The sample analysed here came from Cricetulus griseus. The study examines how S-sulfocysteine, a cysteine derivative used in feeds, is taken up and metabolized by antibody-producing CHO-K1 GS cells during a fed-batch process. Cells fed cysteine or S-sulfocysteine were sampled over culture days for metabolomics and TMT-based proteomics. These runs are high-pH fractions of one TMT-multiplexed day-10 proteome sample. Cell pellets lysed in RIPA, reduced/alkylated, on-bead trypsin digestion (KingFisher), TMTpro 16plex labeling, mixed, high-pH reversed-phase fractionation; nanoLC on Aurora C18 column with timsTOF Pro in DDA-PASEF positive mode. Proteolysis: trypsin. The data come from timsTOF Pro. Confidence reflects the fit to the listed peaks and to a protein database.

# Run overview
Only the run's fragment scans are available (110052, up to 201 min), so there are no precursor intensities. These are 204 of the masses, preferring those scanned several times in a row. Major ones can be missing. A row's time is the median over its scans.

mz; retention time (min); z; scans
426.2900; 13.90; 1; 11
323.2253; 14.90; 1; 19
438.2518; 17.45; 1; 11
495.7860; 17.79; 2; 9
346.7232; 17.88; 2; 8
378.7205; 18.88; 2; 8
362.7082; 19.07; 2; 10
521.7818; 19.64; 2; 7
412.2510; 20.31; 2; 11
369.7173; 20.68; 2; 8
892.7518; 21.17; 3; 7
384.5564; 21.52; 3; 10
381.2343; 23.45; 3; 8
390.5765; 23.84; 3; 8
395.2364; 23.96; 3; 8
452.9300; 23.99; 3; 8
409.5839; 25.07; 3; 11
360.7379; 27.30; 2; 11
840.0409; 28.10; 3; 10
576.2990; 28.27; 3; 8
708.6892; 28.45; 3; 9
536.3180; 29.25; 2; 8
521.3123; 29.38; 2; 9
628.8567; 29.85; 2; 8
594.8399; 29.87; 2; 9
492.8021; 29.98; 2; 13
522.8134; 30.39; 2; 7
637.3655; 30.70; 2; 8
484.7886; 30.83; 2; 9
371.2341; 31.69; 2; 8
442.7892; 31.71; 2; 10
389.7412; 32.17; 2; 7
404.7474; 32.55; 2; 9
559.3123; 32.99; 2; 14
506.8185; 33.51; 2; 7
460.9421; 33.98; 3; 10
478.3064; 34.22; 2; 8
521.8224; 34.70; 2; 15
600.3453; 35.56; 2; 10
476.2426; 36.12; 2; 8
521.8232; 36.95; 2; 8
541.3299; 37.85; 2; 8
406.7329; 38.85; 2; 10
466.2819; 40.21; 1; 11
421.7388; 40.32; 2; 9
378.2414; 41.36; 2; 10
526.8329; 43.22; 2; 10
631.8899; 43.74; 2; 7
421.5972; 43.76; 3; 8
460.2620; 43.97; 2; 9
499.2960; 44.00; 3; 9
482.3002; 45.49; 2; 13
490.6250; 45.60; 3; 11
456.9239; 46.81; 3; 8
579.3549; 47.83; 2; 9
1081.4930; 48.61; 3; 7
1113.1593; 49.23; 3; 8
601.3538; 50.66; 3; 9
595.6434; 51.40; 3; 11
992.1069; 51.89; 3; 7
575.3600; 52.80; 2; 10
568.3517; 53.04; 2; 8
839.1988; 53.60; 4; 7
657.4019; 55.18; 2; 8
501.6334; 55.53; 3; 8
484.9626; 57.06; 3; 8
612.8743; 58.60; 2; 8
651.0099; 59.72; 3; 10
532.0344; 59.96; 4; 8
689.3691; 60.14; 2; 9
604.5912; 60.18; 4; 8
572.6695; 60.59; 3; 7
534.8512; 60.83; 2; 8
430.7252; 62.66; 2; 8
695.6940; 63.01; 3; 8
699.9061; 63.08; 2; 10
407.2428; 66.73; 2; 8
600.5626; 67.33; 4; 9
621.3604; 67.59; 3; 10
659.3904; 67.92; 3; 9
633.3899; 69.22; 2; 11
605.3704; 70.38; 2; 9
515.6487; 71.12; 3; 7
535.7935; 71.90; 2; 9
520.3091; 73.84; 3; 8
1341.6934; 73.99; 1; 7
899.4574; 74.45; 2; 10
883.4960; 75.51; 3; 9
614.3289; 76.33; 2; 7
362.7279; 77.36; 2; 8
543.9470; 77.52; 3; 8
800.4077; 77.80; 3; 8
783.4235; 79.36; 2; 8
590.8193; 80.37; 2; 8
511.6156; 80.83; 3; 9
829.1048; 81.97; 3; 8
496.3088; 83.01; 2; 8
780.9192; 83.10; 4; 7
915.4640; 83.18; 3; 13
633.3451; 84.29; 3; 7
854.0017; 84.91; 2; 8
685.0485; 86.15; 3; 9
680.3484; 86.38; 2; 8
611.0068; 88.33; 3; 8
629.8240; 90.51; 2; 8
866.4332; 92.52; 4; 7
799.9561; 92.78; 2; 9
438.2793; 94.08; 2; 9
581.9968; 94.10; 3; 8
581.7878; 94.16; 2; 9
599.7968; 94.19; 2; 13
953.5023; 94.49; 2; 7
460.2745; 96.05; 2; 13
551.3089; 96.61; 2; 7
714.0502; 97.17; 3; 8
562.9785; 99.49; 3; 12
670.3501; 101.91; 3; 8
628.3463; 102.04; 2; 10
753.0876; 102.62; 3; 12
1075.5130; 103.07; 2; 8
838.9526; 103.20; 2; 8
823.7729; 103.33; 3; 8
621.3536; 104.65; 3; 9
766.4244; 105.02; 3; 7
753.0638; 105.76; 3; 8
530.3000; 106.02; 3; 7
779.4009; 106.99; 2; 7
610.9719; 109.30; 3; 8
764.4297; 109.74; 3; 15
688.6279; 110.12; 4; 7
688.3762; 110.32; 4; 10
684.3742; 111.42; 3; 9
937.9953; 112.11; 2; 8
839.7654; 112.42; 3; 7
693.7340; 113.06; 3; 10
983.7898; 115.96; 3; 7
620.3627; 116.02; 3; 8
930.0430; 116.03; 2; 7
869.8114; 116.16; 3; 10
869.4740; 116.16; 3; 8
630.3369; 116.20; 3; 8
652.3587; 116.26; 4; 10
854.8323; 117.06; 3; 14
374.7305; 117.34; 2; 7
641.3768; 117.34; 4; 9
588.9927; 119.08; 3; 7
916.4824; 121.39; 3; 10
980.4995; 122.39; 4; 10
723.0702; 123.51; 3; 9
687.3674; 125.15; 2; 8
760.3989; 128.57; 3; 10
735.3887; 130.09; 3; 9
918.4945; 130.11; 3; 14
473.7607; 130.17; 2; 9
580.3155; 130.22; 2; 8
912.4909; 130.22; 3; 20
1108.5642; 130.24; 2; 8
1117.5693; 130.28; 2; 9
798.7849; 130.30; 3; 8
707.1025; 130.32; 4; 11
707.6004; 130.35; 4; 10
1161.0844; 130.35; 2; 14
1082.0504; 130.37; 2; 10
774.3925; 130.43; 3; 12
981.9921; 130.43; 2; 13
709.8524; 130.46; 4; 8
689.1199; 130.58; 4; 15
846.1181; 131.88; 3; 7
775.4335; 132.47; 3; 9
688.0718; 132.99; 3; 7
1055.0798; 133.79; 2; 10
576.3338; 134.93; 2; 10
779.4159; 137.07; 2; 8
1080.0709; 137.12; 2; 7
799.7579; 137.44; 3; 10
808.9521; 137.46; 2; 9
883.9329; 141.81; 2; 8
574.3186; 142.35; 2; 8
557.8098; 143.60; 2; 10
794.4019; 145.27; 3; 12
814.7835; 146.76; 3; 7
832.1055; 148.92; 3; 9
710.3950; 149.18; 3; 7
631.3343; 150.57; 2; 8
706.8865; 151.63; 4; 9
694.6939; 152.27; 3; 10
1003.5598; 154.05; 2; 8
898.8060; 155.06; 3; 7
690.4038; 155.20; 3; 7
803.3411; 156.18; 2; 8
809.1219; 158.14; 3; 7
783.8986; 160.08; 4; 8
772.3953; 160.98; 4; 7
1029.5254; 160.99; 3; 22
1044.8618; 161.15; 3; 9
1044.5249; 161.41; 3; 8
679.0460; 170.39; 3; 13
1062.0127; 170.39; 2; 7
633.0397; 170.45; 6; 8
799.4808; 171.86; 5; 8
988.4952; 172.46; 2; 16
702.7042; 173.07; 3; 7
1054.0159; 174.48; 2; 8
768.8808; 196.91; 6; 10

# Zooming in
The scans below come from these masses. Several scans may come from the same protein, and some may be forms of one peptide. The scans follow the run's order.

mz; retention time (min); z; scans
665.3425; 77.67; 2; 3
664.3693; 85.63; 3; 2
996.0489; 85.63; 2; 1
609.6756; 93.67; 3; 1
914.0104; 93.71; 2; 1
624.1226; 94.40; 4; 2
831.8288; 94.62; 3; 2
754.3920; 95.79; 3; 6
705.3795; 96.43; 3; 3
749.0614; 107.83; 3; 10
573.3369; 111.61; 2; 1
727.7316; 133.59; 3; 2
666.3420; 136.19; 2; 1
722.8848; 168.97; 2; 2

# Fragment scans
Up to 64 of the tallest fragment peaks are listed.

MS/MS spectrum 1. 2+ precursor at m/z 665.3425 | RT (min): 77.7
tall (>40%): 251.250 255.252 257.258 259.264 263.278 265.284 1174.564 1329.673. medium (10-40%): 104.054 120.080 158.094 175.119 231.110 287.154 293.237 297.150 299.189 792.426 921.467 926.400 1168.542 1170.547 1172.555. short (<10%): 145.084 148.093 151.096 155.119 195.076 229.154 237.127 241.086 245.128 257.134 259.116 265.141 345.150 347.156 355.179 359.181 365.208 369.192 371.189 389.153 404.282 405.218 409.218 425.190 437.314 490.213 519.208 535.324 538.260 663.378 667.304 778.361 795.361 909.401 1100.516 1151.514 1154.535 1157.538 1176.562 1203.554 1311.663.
Likeliest peptide: [TMTpro]-VMQEEFSR [0.85]
Fragment assignments:
| m/z | ion |
|---|---|
| 175.119 | y1 |
| 409.218 | y3 |
| 538.260 | y4 |
| 667.304 | y5 |
| 795.361 | y6 |
| 926.400 | y7 |
| 404.282 | b1 |
| 535.324 | b2 |
| 663.378 | b3 |
| 792.426 | b4 |
| 921.467 | b5 |
| 158.094 | y1-NH3 |
| 245.128 | y2-NH3 |
| 1329.673 | prec |
| 104.054 | Imm-M |
| 120.080 | Imm-F |

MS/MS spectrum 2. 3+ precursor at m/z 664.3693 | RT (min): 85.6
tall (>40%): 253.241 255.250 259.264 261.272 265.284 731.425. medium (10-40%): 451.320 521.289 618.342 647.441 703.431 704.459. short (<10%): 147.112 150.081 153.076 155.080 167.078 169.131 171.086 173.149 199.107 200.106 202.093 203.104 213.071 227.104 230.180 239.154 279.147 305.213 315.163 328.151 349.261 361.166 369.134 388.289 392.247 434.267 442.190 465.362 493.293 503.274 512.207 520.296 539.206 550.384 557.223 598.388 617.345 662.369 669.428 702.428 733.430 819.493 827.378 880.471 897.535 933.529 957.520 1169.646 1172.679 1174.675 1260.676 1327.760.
Likeliest peptide: [TMTpro]-SEPIPETNDGPVK[TMTpro] [0.99]
Fragment assignments:
| m/z | ion |
|---|---|
| 451.320 | y1 |
| 550.384 | y2 |
| 647.441 | y3 |
| 704.459 | y4 |
| 819.493 | y5 |
| 933.529 | y6 |
| 1260.676 | y9 |
| 392.247 | b1 |
| 521.289 | b2 |
| 618.342 | b3 |
| 731.425 | b4 |
| 957.520 | b6 |
| 503.274 | b2-H2O |
| 493.293 | a2 |
| 703.431 | a4 |
| 328.151 | internal PET |
| 442.190 | internal PETN |
| 557.223 | internal PETND |
| 305.213 | intact tag |

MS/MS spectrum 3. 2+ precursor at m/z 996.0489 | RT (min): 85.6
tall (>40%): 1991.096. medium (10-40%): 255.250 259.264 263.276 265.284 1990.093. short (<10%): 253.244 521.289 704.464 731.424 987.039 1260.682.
The same neutral mass as scan 2, at another charge and at about the same time. The peaks in common include that scan's b2, b4, y4 and y9.
Likeliest peptide: [TMTpro]-SEPIPETNDGPVK[TMTpro] [0.90]
Fragment assignments:
| m/z | ion |
|---|---|
| 704.464 | y4 |
| 1260.682 | y9 |
| 521.289 | b2 |
| 731.424 | b4 |
| 987.039 | prec-H2O++ |
| 1991.096 | prec |

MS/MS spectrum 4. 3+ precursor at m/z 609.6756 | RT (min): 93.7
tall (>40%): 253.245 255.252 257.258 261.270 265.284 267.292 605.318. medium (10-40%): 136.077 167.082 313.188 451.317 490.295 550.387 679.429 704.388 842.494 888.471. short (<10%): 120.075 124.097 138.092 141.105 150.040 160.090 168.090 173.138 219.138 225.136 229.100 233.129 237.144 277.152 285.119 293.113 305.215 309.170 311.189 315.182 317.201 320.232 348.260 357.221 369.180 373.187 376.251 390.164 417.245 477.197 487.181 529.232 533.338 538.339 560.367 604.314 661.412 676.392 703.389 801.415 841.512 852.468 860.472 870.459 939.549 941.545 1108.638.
Likeliest peptide: [TMTpro]-ANDVPSPYEVK[TMTpro] [0.99]
Fragment assignments:
| m/z | ion |
|---|---|
| 451.317 | y1 |
| 550.387 | y2 |
| 679.429 | y3 |
| 842.494 | y4 |
| 939.549 | y5 |
| 376.251 | b1 |
| 490.295 | b2 |
| 605.318 | b3 |
| 704.388 | b4 |
| 888.471 | b6 |
| 661.412 | y3-H2O |
| 870.459 | b6-H2O |
| 348.260 | a1 |
| 676.392 | a4 |
| 860.472 | a6 |
| 390.164 | internal PYE |
| 477.197 | internal SPYE |
| 136.077 | Imm-Y |
| 305.215 | intact tag |

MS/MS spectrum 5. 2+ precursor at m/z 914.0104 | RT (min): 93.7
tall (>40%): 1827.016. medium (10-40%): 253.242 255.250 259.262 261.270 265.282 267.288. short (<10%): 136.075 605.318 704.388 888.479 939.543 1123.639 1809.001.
Same neutral mass as scan 4, in a different charge state and at about the same time. The peaks in common include scan 4's b3, b4, b6 and y5.
Likeliest peptide: [TMTpro]-ANDVPSPYEVK[TMTpro] [0.90]
Fragment assignments:
| m/z | ion |
|---|---|
| 939.543 | y5 |
| 1123.639 | y7 |
| 605.318 | b3 |
| 704.388 | b4 |
| 888.479 | b6 |
| 1827.016 | prec |
| 136.075 | Imm-Y |

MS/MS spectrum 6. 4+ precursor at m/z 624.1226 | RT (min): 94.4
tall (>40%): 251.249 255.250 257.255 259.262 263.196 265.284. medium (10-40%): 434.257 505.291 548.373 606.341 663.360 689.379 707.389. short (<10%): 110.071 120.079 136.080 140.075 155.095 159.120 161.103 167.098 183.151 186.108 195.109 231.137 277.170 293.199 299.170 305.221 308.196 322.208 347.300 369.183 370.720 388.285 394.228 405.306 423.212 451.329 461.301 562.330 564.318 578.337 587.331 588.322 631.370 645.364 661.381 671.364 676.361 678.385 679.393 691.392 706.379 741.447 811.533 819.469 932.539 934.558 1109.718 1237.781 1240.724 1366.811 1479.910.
Likeliest peptide: [TMTpro]-EATTPPIIQEEK[TMTpro]PK[TMTpro] [0.99]
Fragment assignments:
| m/z | ion |
|---|---|
| 548.373 | y2 |
| 1109.718 | y4 |
| 1366.811 | y6 |
| 1479.910 | y7 |
| 434.257 | b1 |
| 505.291 | b2 |
| 606.341 | b3 |
| 707.389 | b4 |
| 689.379 | b4-H2O |
| 679.393 | a4 |

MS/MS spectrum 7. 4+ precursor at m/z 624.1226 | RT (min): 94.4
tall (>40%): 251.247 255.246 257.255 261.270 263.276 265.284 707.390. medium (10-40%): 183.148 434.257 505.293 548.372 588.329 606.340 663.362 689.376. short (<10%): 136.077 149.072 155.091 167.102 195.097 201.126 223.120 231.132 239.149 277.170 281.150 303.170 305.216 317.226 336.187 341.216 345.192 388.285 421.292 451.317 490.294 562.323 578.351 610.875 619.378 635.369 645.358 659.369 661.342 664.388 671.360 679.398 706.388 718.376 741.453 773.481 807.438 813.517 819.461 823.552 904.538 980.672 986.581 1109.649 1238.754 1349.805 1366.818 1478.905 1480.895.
Same precursor as scan 6 and at about the same time. Shared peaks include scan 6's b1, b2, b3, b4, y2 and y6.
Likeliest peptide: [TMTpro]-EATTPPIIQEEK[TMTpro]PK[TMTpro] [0.99]
Fragment assignments:
| m/z | ion |
|---|---|
| 451.317 | y1 |
| 548.372 | y2 |
| 980.672 | y3 |
| 1238.754 | y5 |
| 1366.818 | y6 |
| 434.257 | b1 |
| 505.293 | b2 |
| 606.340 | b3 |
| 707.390 | b4 |
| 610.875 | y5-H2O++ |
| 1349.805 | y6-NH3 |
| 986.581 | y12-NH3++ |
| 588.329 | b3-H2O |
| 689.376 | b4-H2O |
| 1109.649 | b8-H2O |
| 578.351 | a3 |
| 679.398 | a4 |
| 305.216 | intact tag |

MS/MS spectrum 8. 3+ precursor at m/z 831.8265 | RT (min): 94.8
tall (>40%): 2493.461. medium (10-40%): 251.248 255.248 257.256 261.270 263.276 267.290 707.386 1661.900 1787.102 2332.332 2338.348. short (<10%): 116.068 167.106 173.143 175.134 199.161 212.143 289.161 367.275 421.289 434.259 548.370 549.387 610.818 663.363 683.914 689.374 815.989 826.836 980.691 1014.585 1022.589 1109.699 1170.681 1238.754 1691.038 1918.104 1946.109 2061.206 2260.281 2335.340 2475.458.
The same neutral mass as scan 6, at another charge and at about the same time. The peaks in common include scan 6's b1, b4, y2 and y4.
Likeliest peptide: [TMTpro]-EATTPPIIQEEK[TMTpro]PK[TMTpro] [0.90]
Fragment assignments:
| m/z | ion |
|---|---|
| 548.370 | y2 |
| 980.691 | y3 |
| 1109.699 | y4 |
| 1238.754 | y5 |
| 683.914 | y6++ |
| 1787.102 | y10 |
| 434.259 | b1 |
| 707.386 | b4 |
| 1014.585 | b7 |
| 1946.109 | b12 |
| 689.374 | b4-H2O |
| 1918.104 | a12 |
| 2493.461 | prec |

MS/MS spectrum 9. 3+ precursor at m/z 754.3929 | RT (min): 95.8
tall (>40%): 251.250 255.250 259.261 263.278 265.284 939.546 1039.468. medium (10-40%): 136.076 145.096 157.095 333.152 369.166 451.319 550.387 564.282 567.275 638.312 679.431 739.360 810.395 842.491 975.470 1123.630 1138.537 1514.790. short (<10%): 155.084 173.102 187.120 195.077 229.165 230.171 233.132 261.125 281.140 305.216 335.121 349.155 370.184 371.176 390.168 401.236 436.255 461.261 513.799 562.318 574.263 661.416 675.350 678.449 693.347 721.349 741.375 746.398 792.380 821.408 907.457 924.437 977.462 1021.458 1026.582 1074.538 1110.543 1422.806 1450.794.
Against scan 5, the neutral mass is about 434.15 Da heavier. Recurring here: that scan's y5 and y7. Moved by the same mass: scan 5's b3 to 1039.468 (b7 here), b4 to 1138.537 (b8 here).
Likeliest peptide: [TMTpro]-M[Oxidation]DATANDVPSPYEVK[TMTpro] [0.99]
Fragment assignments:
| m/z | ion |
|---|---|
| 451.319 | y1 |
| 550.387 | y2 |
| 679.431 | y3 |
| 842.491 | y4 |
| 939.546 | y5 |
| 1026.582 | y6 |
| 1123.630 | y7 |
| 562.318 | y7++ |
| 567.275 | b2 |
| 638.312 | b3 |
| 739.360 | b4 |
| 810.395 | b5 |
| 924.437 | b6 |
| 1039.468 | b7 |
| 1138.537 | b8 |
| 661.416 | y3-H2O |
| 721.349 | b4-H2O |
| 746.398 | b5-CH4SO |
| 792.380 | b5-H2O |
| 975.470 | b7-CH4SO |
| 1021.458 | b7-H2O |
| 1074.538 | b8-CH4SO |
| 1110.543 | a8 |
| 390.168 | internal PYE |
| 136.076 | Imm-Y |
| 305.216 | intact tag |

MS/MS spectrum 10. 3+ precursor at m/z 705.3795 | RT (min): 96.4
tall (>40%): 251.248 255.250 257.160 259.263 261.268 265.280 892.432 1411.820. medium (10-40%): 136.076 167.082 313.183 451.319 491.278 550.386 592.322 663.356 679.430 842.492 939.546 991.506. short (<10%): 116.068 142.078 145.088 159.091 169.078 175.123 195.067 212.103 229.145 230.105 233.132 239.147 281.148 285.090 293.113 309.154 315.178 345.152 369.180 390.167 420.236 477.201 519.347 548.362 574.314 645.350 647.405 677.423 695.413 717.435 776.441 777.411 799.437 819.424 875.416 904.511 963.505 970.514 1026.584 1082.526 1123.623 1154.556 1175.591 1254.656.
Compared with scan 5, this peptide measures about 287.11 Da heavier. The peaks in common include scan 5's y5 and y7. Shifted by that mass: that scan's b3 to 892.432 (b6 here), b4 to 991.506 (b7 here), b6 to 1175.591 (b9 here).
Likeliest peptide: [TMTpro]-DATANDVPSPYEVK[TMTpro] [0.99]
Fragment assignments:
| m/z | ion |
|---|---|
| 451.319 | y1 |
| 550.386 | y2 |
| 679.430 | y3 |
| 842.492 | y4 |
| 939.546 | y5 |
| 1026.584 | y6 |
| 1123.623 | y7 |
| 420.236 | b1 |
| 491.278 | b2 |
| 592.322 | b3 |
| 663.356 | b4 |
| 777.411 | b5 |
| 892.432 | b6 |
| 991.506 | b7 |
| 1175.591 | b9 |
| 574.314 | b3-H2O |
| 645.350 | b4-H2O |
| 875.416 | b6-NH3 |
| 963.505 | a7 |
| 390.167 | internal PYE |
| 477.201 | internal SPYE |
| 136.076 | Imm-Y |

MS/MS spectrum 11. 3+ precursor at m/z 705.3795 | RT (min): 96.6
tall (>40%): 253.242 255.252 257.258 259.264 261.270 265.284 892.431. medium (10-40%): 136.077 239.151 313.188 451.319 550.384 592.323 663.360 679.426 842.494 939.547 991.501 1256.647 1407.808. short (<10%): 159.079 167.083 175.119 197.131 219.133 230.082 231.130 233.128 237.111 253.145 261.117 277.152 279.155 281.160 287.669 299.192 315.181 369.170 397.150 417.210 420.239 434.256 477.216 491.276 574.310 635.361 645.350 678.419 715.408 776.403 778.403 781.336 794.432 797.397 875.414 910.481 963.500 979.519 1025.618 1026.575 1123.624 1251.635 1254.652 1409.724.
Same precursor as scan 10 and at about the same time. The peaks in common include scan 10's b7, y1, y2, y3, y4, y5, y6 and y7.
Likeliest peptide: [TMTpro]-DATANDVPSPYEVK[TMTpro] [0.99]
Fragment assignments:
| m/z | ion |
|---|---|
| 451.319 | y1 |
| 550.384 | y2 |
| 679.426 | y3 |
| 842.494 | y4 |
| 939.547 | y5 |
| 1026.575 | y6 |
| 1123.624 | y7 |
| 420.239 | b1 |
| 491.276 | b2 |
| 592.323 | b3 |
| 663.360 | b4 |
| 892.431 | b6 |
| 991.501 | b7 |
| 574.310 | b3-H2O |
| 645.350 | b4-H2O |
| 875.414 | b6-NH3 |
| 635.361 | a4 |
| 963.500 | a7 |
| 136.077 | Imm-Y |

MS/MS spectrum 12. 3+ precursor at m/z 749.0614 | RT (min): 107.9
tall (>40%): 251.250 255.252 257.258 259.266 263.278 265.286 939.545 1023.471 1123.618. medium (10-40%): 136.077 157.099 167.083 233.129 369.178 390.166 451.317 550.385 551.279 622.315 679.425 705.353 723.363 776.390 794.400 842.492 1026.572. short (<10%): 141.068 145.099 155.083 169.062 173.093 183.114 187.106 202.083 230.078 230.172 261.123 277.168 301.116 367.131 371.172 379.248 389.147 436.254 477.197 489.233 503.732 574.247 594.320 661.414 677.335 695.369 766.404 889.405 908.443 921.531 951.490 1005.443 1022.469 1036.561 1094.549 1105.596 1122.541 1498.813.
Compared with scan 9, the neutral mass is about 15.99 Da lighter. The peaks in common include that scan's y1, y2, y3, y4, y5, y6 and y7. Shifted by that mass: scan 9's b2 to 551.279, b3 to 622.315, b4 to 723.363, b5 to 794.400, b6 to 908.443.
Likeliest peptide: [TMTpro]-MDATANDVPSPYEVK[TMTpro] [0.99]
Fragment assignments:
| m/z | ion |
|---|---|
| 451.317 | y1 |
| 550.385 | y2 |
| 679.425 | y3 |
| 842.492 | y4 |
| 939.545 | y5 |
| 1026.572 | y6 |
| 1123.618 | y7 |
| 436.254 | b1 |
| 551.279 | b2 |
| 622.315 | b3 |
| 723.363 | b4 |
| 794.400 | b5 |
| 908.443 | b6 |
| 1023.471 | b7 |
| 1122.541 | b8 |
| 661.414 | y3-H2O |
| 921.531 | y5-H2O |
| 705.353 | b4-H2O |
| 776.390 | b5-H2O |
| 594.320 | a3 |
| 695.369 | a4 |
| 766.404 | a5 |
| 1094.549 | a8 |
| 173.093 | internal AT |
| 202.083 | internal ND-CO |
| 230.078 | internal ND |
| 233.129 | internal PY-CO |
| 261.123 | internal PY |
| 390.166 | internal PYE |
| 477.197 | internal SPYE |
| 489.233 | internal PYEV |
| 574.247 | internal PSPYE |
| 136.077 | Imm-Y |

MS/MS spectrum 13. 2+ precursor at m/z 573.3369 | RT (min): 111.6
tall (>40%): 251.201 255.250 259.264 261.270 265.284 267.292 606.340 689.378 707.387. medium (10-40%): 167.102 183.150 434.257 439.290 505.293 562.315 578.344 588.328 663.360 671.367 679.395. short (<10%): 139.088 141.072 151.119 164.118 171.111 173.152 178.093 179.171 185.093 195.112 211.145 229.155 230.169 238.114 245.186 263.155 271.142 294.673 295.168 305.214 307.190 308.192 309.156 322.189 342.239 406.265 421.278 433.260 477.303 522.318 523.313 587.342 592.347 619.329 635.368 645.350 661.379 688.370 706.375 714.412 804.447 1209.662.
Against scan 6, the neutral mass is about 1347.80 Da lighter. Shared peaks include that scan's b1, b2, b3 and b4.
Likeliest peptide: [TMTpro]-EATTPPII [0.99]
Fragment assignments:
| m/z | ion |
|---|---|
| 245.186 | y2 |
| 342.239 | y3 |
| 439.290 | y4 |
| 434.257 | b1 |
| 505.293 | b2 |
| 606.340 | b3 |
| 707.387 | b4 |
| 804.447 | b5 |
| 421.278 | y4-H2O |
| 588.328 | b3-H2O |
| 689.378 | b4-H2O |
| 406.265 | a1 |
| 477.303 | a2 |
| 578.344 | a3 |
| 679.395 | a4 |
| 305.214 | intact tag |

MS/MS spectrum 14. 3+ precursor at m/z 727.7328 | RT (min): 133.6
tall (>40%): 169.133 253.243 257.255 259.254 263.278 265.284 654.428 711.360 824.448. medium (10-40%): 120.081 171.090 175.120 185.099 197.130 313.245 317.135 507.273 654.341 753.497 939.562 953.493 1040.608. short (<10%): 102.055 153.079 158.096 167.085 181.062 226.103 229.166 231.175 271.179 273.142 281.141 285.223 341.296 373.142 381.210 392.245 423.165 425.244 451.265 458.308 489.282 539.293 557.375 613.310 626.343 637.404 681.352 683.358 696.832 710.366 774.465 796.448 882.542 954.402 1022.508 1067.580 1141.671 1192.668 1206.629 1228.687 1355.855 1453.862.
Likeliest peptide: [TMTpro]-SDFGLESTTGEVPVVAIR [0.90]
Fragment assignments:
| m/z | ion |
|---|---|
| 175.120 | y1 |
| 458.308 | y4 |
| 557.375 | y5 |
| 654.428 | y6 |
| 753.497 | y7 |
| 882.542 | y8 |
| 939.562 | y9 |
| 1040.608 | y10 |
| 1228.687 | y12 |
| 392.245 | b1 |
| 507.273 | b2 |
| 654.341 | b3 |
| 711.360 | b4 |
| 824.448 | b5 |
| 953.493 | b6 |
| 271.179 | y2-NH3 |
| 637.404 | y6-NH3 |
| 1022.508 | b7-H2O |
| 626.343 | a3 |
| 796.448 | a5 |
| 169.133 | internal VP-CO |
| 197.130 | internal VP |
| 102.055 | Imm-E |
| 120.081 | Imm-F |

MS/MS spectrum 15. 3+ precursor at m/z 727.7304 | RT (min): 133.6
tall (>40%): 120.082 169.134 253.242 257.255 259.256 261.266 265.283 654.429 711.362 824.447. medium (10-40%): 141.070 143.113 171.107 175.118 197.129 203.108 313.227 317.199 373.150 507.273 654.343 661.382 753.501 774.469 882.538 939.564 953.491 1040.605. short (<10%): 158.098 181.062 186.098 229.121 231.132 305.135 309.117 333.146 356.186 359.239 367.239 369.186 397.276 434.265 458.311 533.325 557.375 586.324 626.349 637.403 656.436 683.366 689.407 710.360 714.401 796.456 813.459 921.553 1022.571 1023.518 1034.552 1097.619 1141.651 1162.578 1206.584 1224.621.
The same precursor as scan 14 and at about the same time. The peaks in common include scan 14's y1, y4, y5, y6, y7, y8, y9 and y10.
Likeliest peptide: [TMTpro]-SDFGLESTTGEVPVVAIR [0.99]
Fragment assignments:
| m/z | ion |
|---|---|
| 175.118 | y1 |
| 359.239 | y3 |
| 458.311 | y4 |
| 557.375 | y5 |
| 654.429 | y6 |
| 753.501 | y7 |
| 882.538 | y8 |
| 939.564 | y9 |
| 1040.605 | y10 |
| 1141.651 | y11 |
| 507.273 | b2 |
| 654.343 | b3 |
| 711.362 | b4 |
| 824.447 | b5 |
| 953.491 | b6 |
| 637.403 | y6-NH3 |
| 921.553 | y9-H2O |
| 1224.621 | b9-H2O |
| 626.349 | a3 |
| 683.366 | a4 |
| 796.456 | a5 |
| 169.134 | internal VP-CO |
| 197.129 | internal VP |
| 120.082 | Imm-F |

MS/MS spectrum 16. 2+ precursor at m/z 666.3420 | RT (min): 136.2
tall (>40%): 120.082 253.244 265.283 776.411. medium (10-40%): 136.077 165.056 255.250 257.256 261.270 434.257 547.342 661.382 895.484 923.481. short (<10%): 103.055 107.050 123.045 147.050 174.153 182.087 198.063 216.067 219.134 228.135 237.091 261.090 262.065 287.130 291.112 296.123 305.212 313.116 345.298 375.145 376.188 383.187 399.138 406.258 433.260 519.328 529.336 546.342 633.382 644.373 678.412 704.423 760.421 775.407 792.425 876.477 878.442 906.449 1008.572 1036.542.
Likeliest peptide: [TMTpro]-ELNDFINY [0.95]
Fragment assignments:
| m/z | ion |
|---|---|
| 296.123 | y2 |
| 434.257 | b1 |
| 547.342 | b2 |
| 661.382 | b3 |
| 776.411 | b4 |
| 923.481 | b5 |
| 529.336 | b2-H2O |
| 906.449 | b5-NH3 |
| 406.258 | a1 |
| 633.382 | a3 |
| 895.484 | a5 |
| 228.135 | internal LN |
| 376.188 | internal DFI |
| 120.082 | Imm-F |
| 136.077 | Imm-Y |
| 305.212 | intact tag |

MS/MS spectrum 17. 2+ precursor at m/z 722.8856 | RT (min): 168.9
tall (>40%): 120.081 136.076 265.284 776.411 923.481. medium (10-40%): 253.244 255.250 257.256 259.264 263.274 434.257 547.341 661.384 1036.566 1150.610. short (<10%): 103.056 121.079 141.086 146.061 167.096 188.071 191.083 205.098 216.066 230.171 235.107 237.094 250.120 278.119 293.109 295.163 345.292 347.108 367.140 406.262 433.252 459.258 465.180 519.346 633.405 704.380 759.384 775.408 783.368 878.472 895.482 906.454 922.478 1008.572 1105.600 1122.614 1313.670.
Relative to scan 16, this peptide measures about 113.09 Da heavier. Recurring here: scan 16's b1, b2, b3, b4 and b5.
Likeliest peptide: [TMTpro]-ELNDFINYL [0.99]
Fragment assignments:
| m/z | ion |
|---|---|
| 295.163 | y2 |
| 434.257 | b1 |
| 547.341 | b2 |
| 661.384 | b3 |
| 776.411 | b4 |
| 923.481 | b5 |
| 1036.566 | b6 |
| 1150.610 | b7 |
| 1313.670 | b8 |
| 759.384 | b4-NH3 |
| 906.454 | b5-NH3 |
| 406.262 | a1 |
| 519.346 | a2 |
| 895.482 | a5 |
| 1008.572 | a6 |
| 1122.614 | a7 |
| 120.081 | Imm-F |
| 136.076 | Imm-Y |

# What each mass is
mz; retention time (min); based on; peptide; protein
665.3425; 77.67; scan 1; [TMTpro]-VMQEEFSR; Protein disulfide-isomerase (A0A8C2LPG3)
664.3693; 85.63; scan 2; [TMTpro]-SEPIPETNDGPVK[TMTpro]; Protein disulfide-isomerase (A0A8C2LPG3)
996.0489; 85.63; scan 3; [TMTpro]-SEPIPETNDGPVK[TMTpro]; Protein disulfide-isomerase (A0A8C2LPG3)
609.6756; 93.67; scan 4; [TMTpro]-ANDVPSPYEVK[TMTpro]; Protein disulfide-isomerase (A0A8C2LPG3)
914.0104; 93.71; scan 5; [TMTpro]-ANDVPSPYEVK[TMTpro]; Protein disulfide-isomerase (A0A8C2LPG3)
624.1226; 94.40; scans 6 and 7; [TMTpro]-EATTPPIIQEEK[TMTpro]PK[TMTpro]; Protein disulfide-isomerase (A0A8C2LPG3)
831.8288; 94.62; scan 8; [TMTpro]-EATTPPIIQEEK[TMTpro]PK[TMTpro]; Protein disulfide-isomerase (A0A8C2LPG3)
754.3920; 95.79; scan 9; [TMTpro]-M[Oxidation]DATANDVPSPYEVK[TMTpro]; Protein disulfide-isomerase (A0A8C2LPG3)
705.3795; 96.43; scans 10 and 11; [TMTpro]-DATANDVPSPYEVK[TMTpro]; Protein disulfide-isomerase (A0A8C2LPG3)
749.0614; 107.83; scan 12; [TMTpro]-MDATANDVPSPYEVK[TMTpro]; Protein disulfide-isomerase (A0A8C2LPG3)
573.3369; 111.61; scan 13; [TMTpro]-EATTPPII; Protein disulfide-isomerase (A0A8C2LPG3)
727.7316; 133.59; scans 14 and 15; [TMTpro]-SDFGLESTTGEVPVVAIR; Protein disulfide-isomerase (A0A8C2LPG3)
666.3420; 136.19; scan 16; [TMTpro]-ELNDFINY; Protein disulfide-isomerase (A0A8C2LPG3)
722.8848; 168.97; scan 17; [TMTpro]-ELNDFINYL; Protein disulfide-isomerase (A0A8C2LPG3)

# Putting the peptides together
- Scans 1, 2, 3, 4, 5, 6, 7, 8, 9, 10, 11, 12, 13, 14, 15, 16 and 17: 10 peptides of Protein disulfide-isomerase (A0A8C2LPG3). These scans cover residues 312-329, 337-344, 367-379, 434-448, 472-480 and 483-496 of its 505 residues.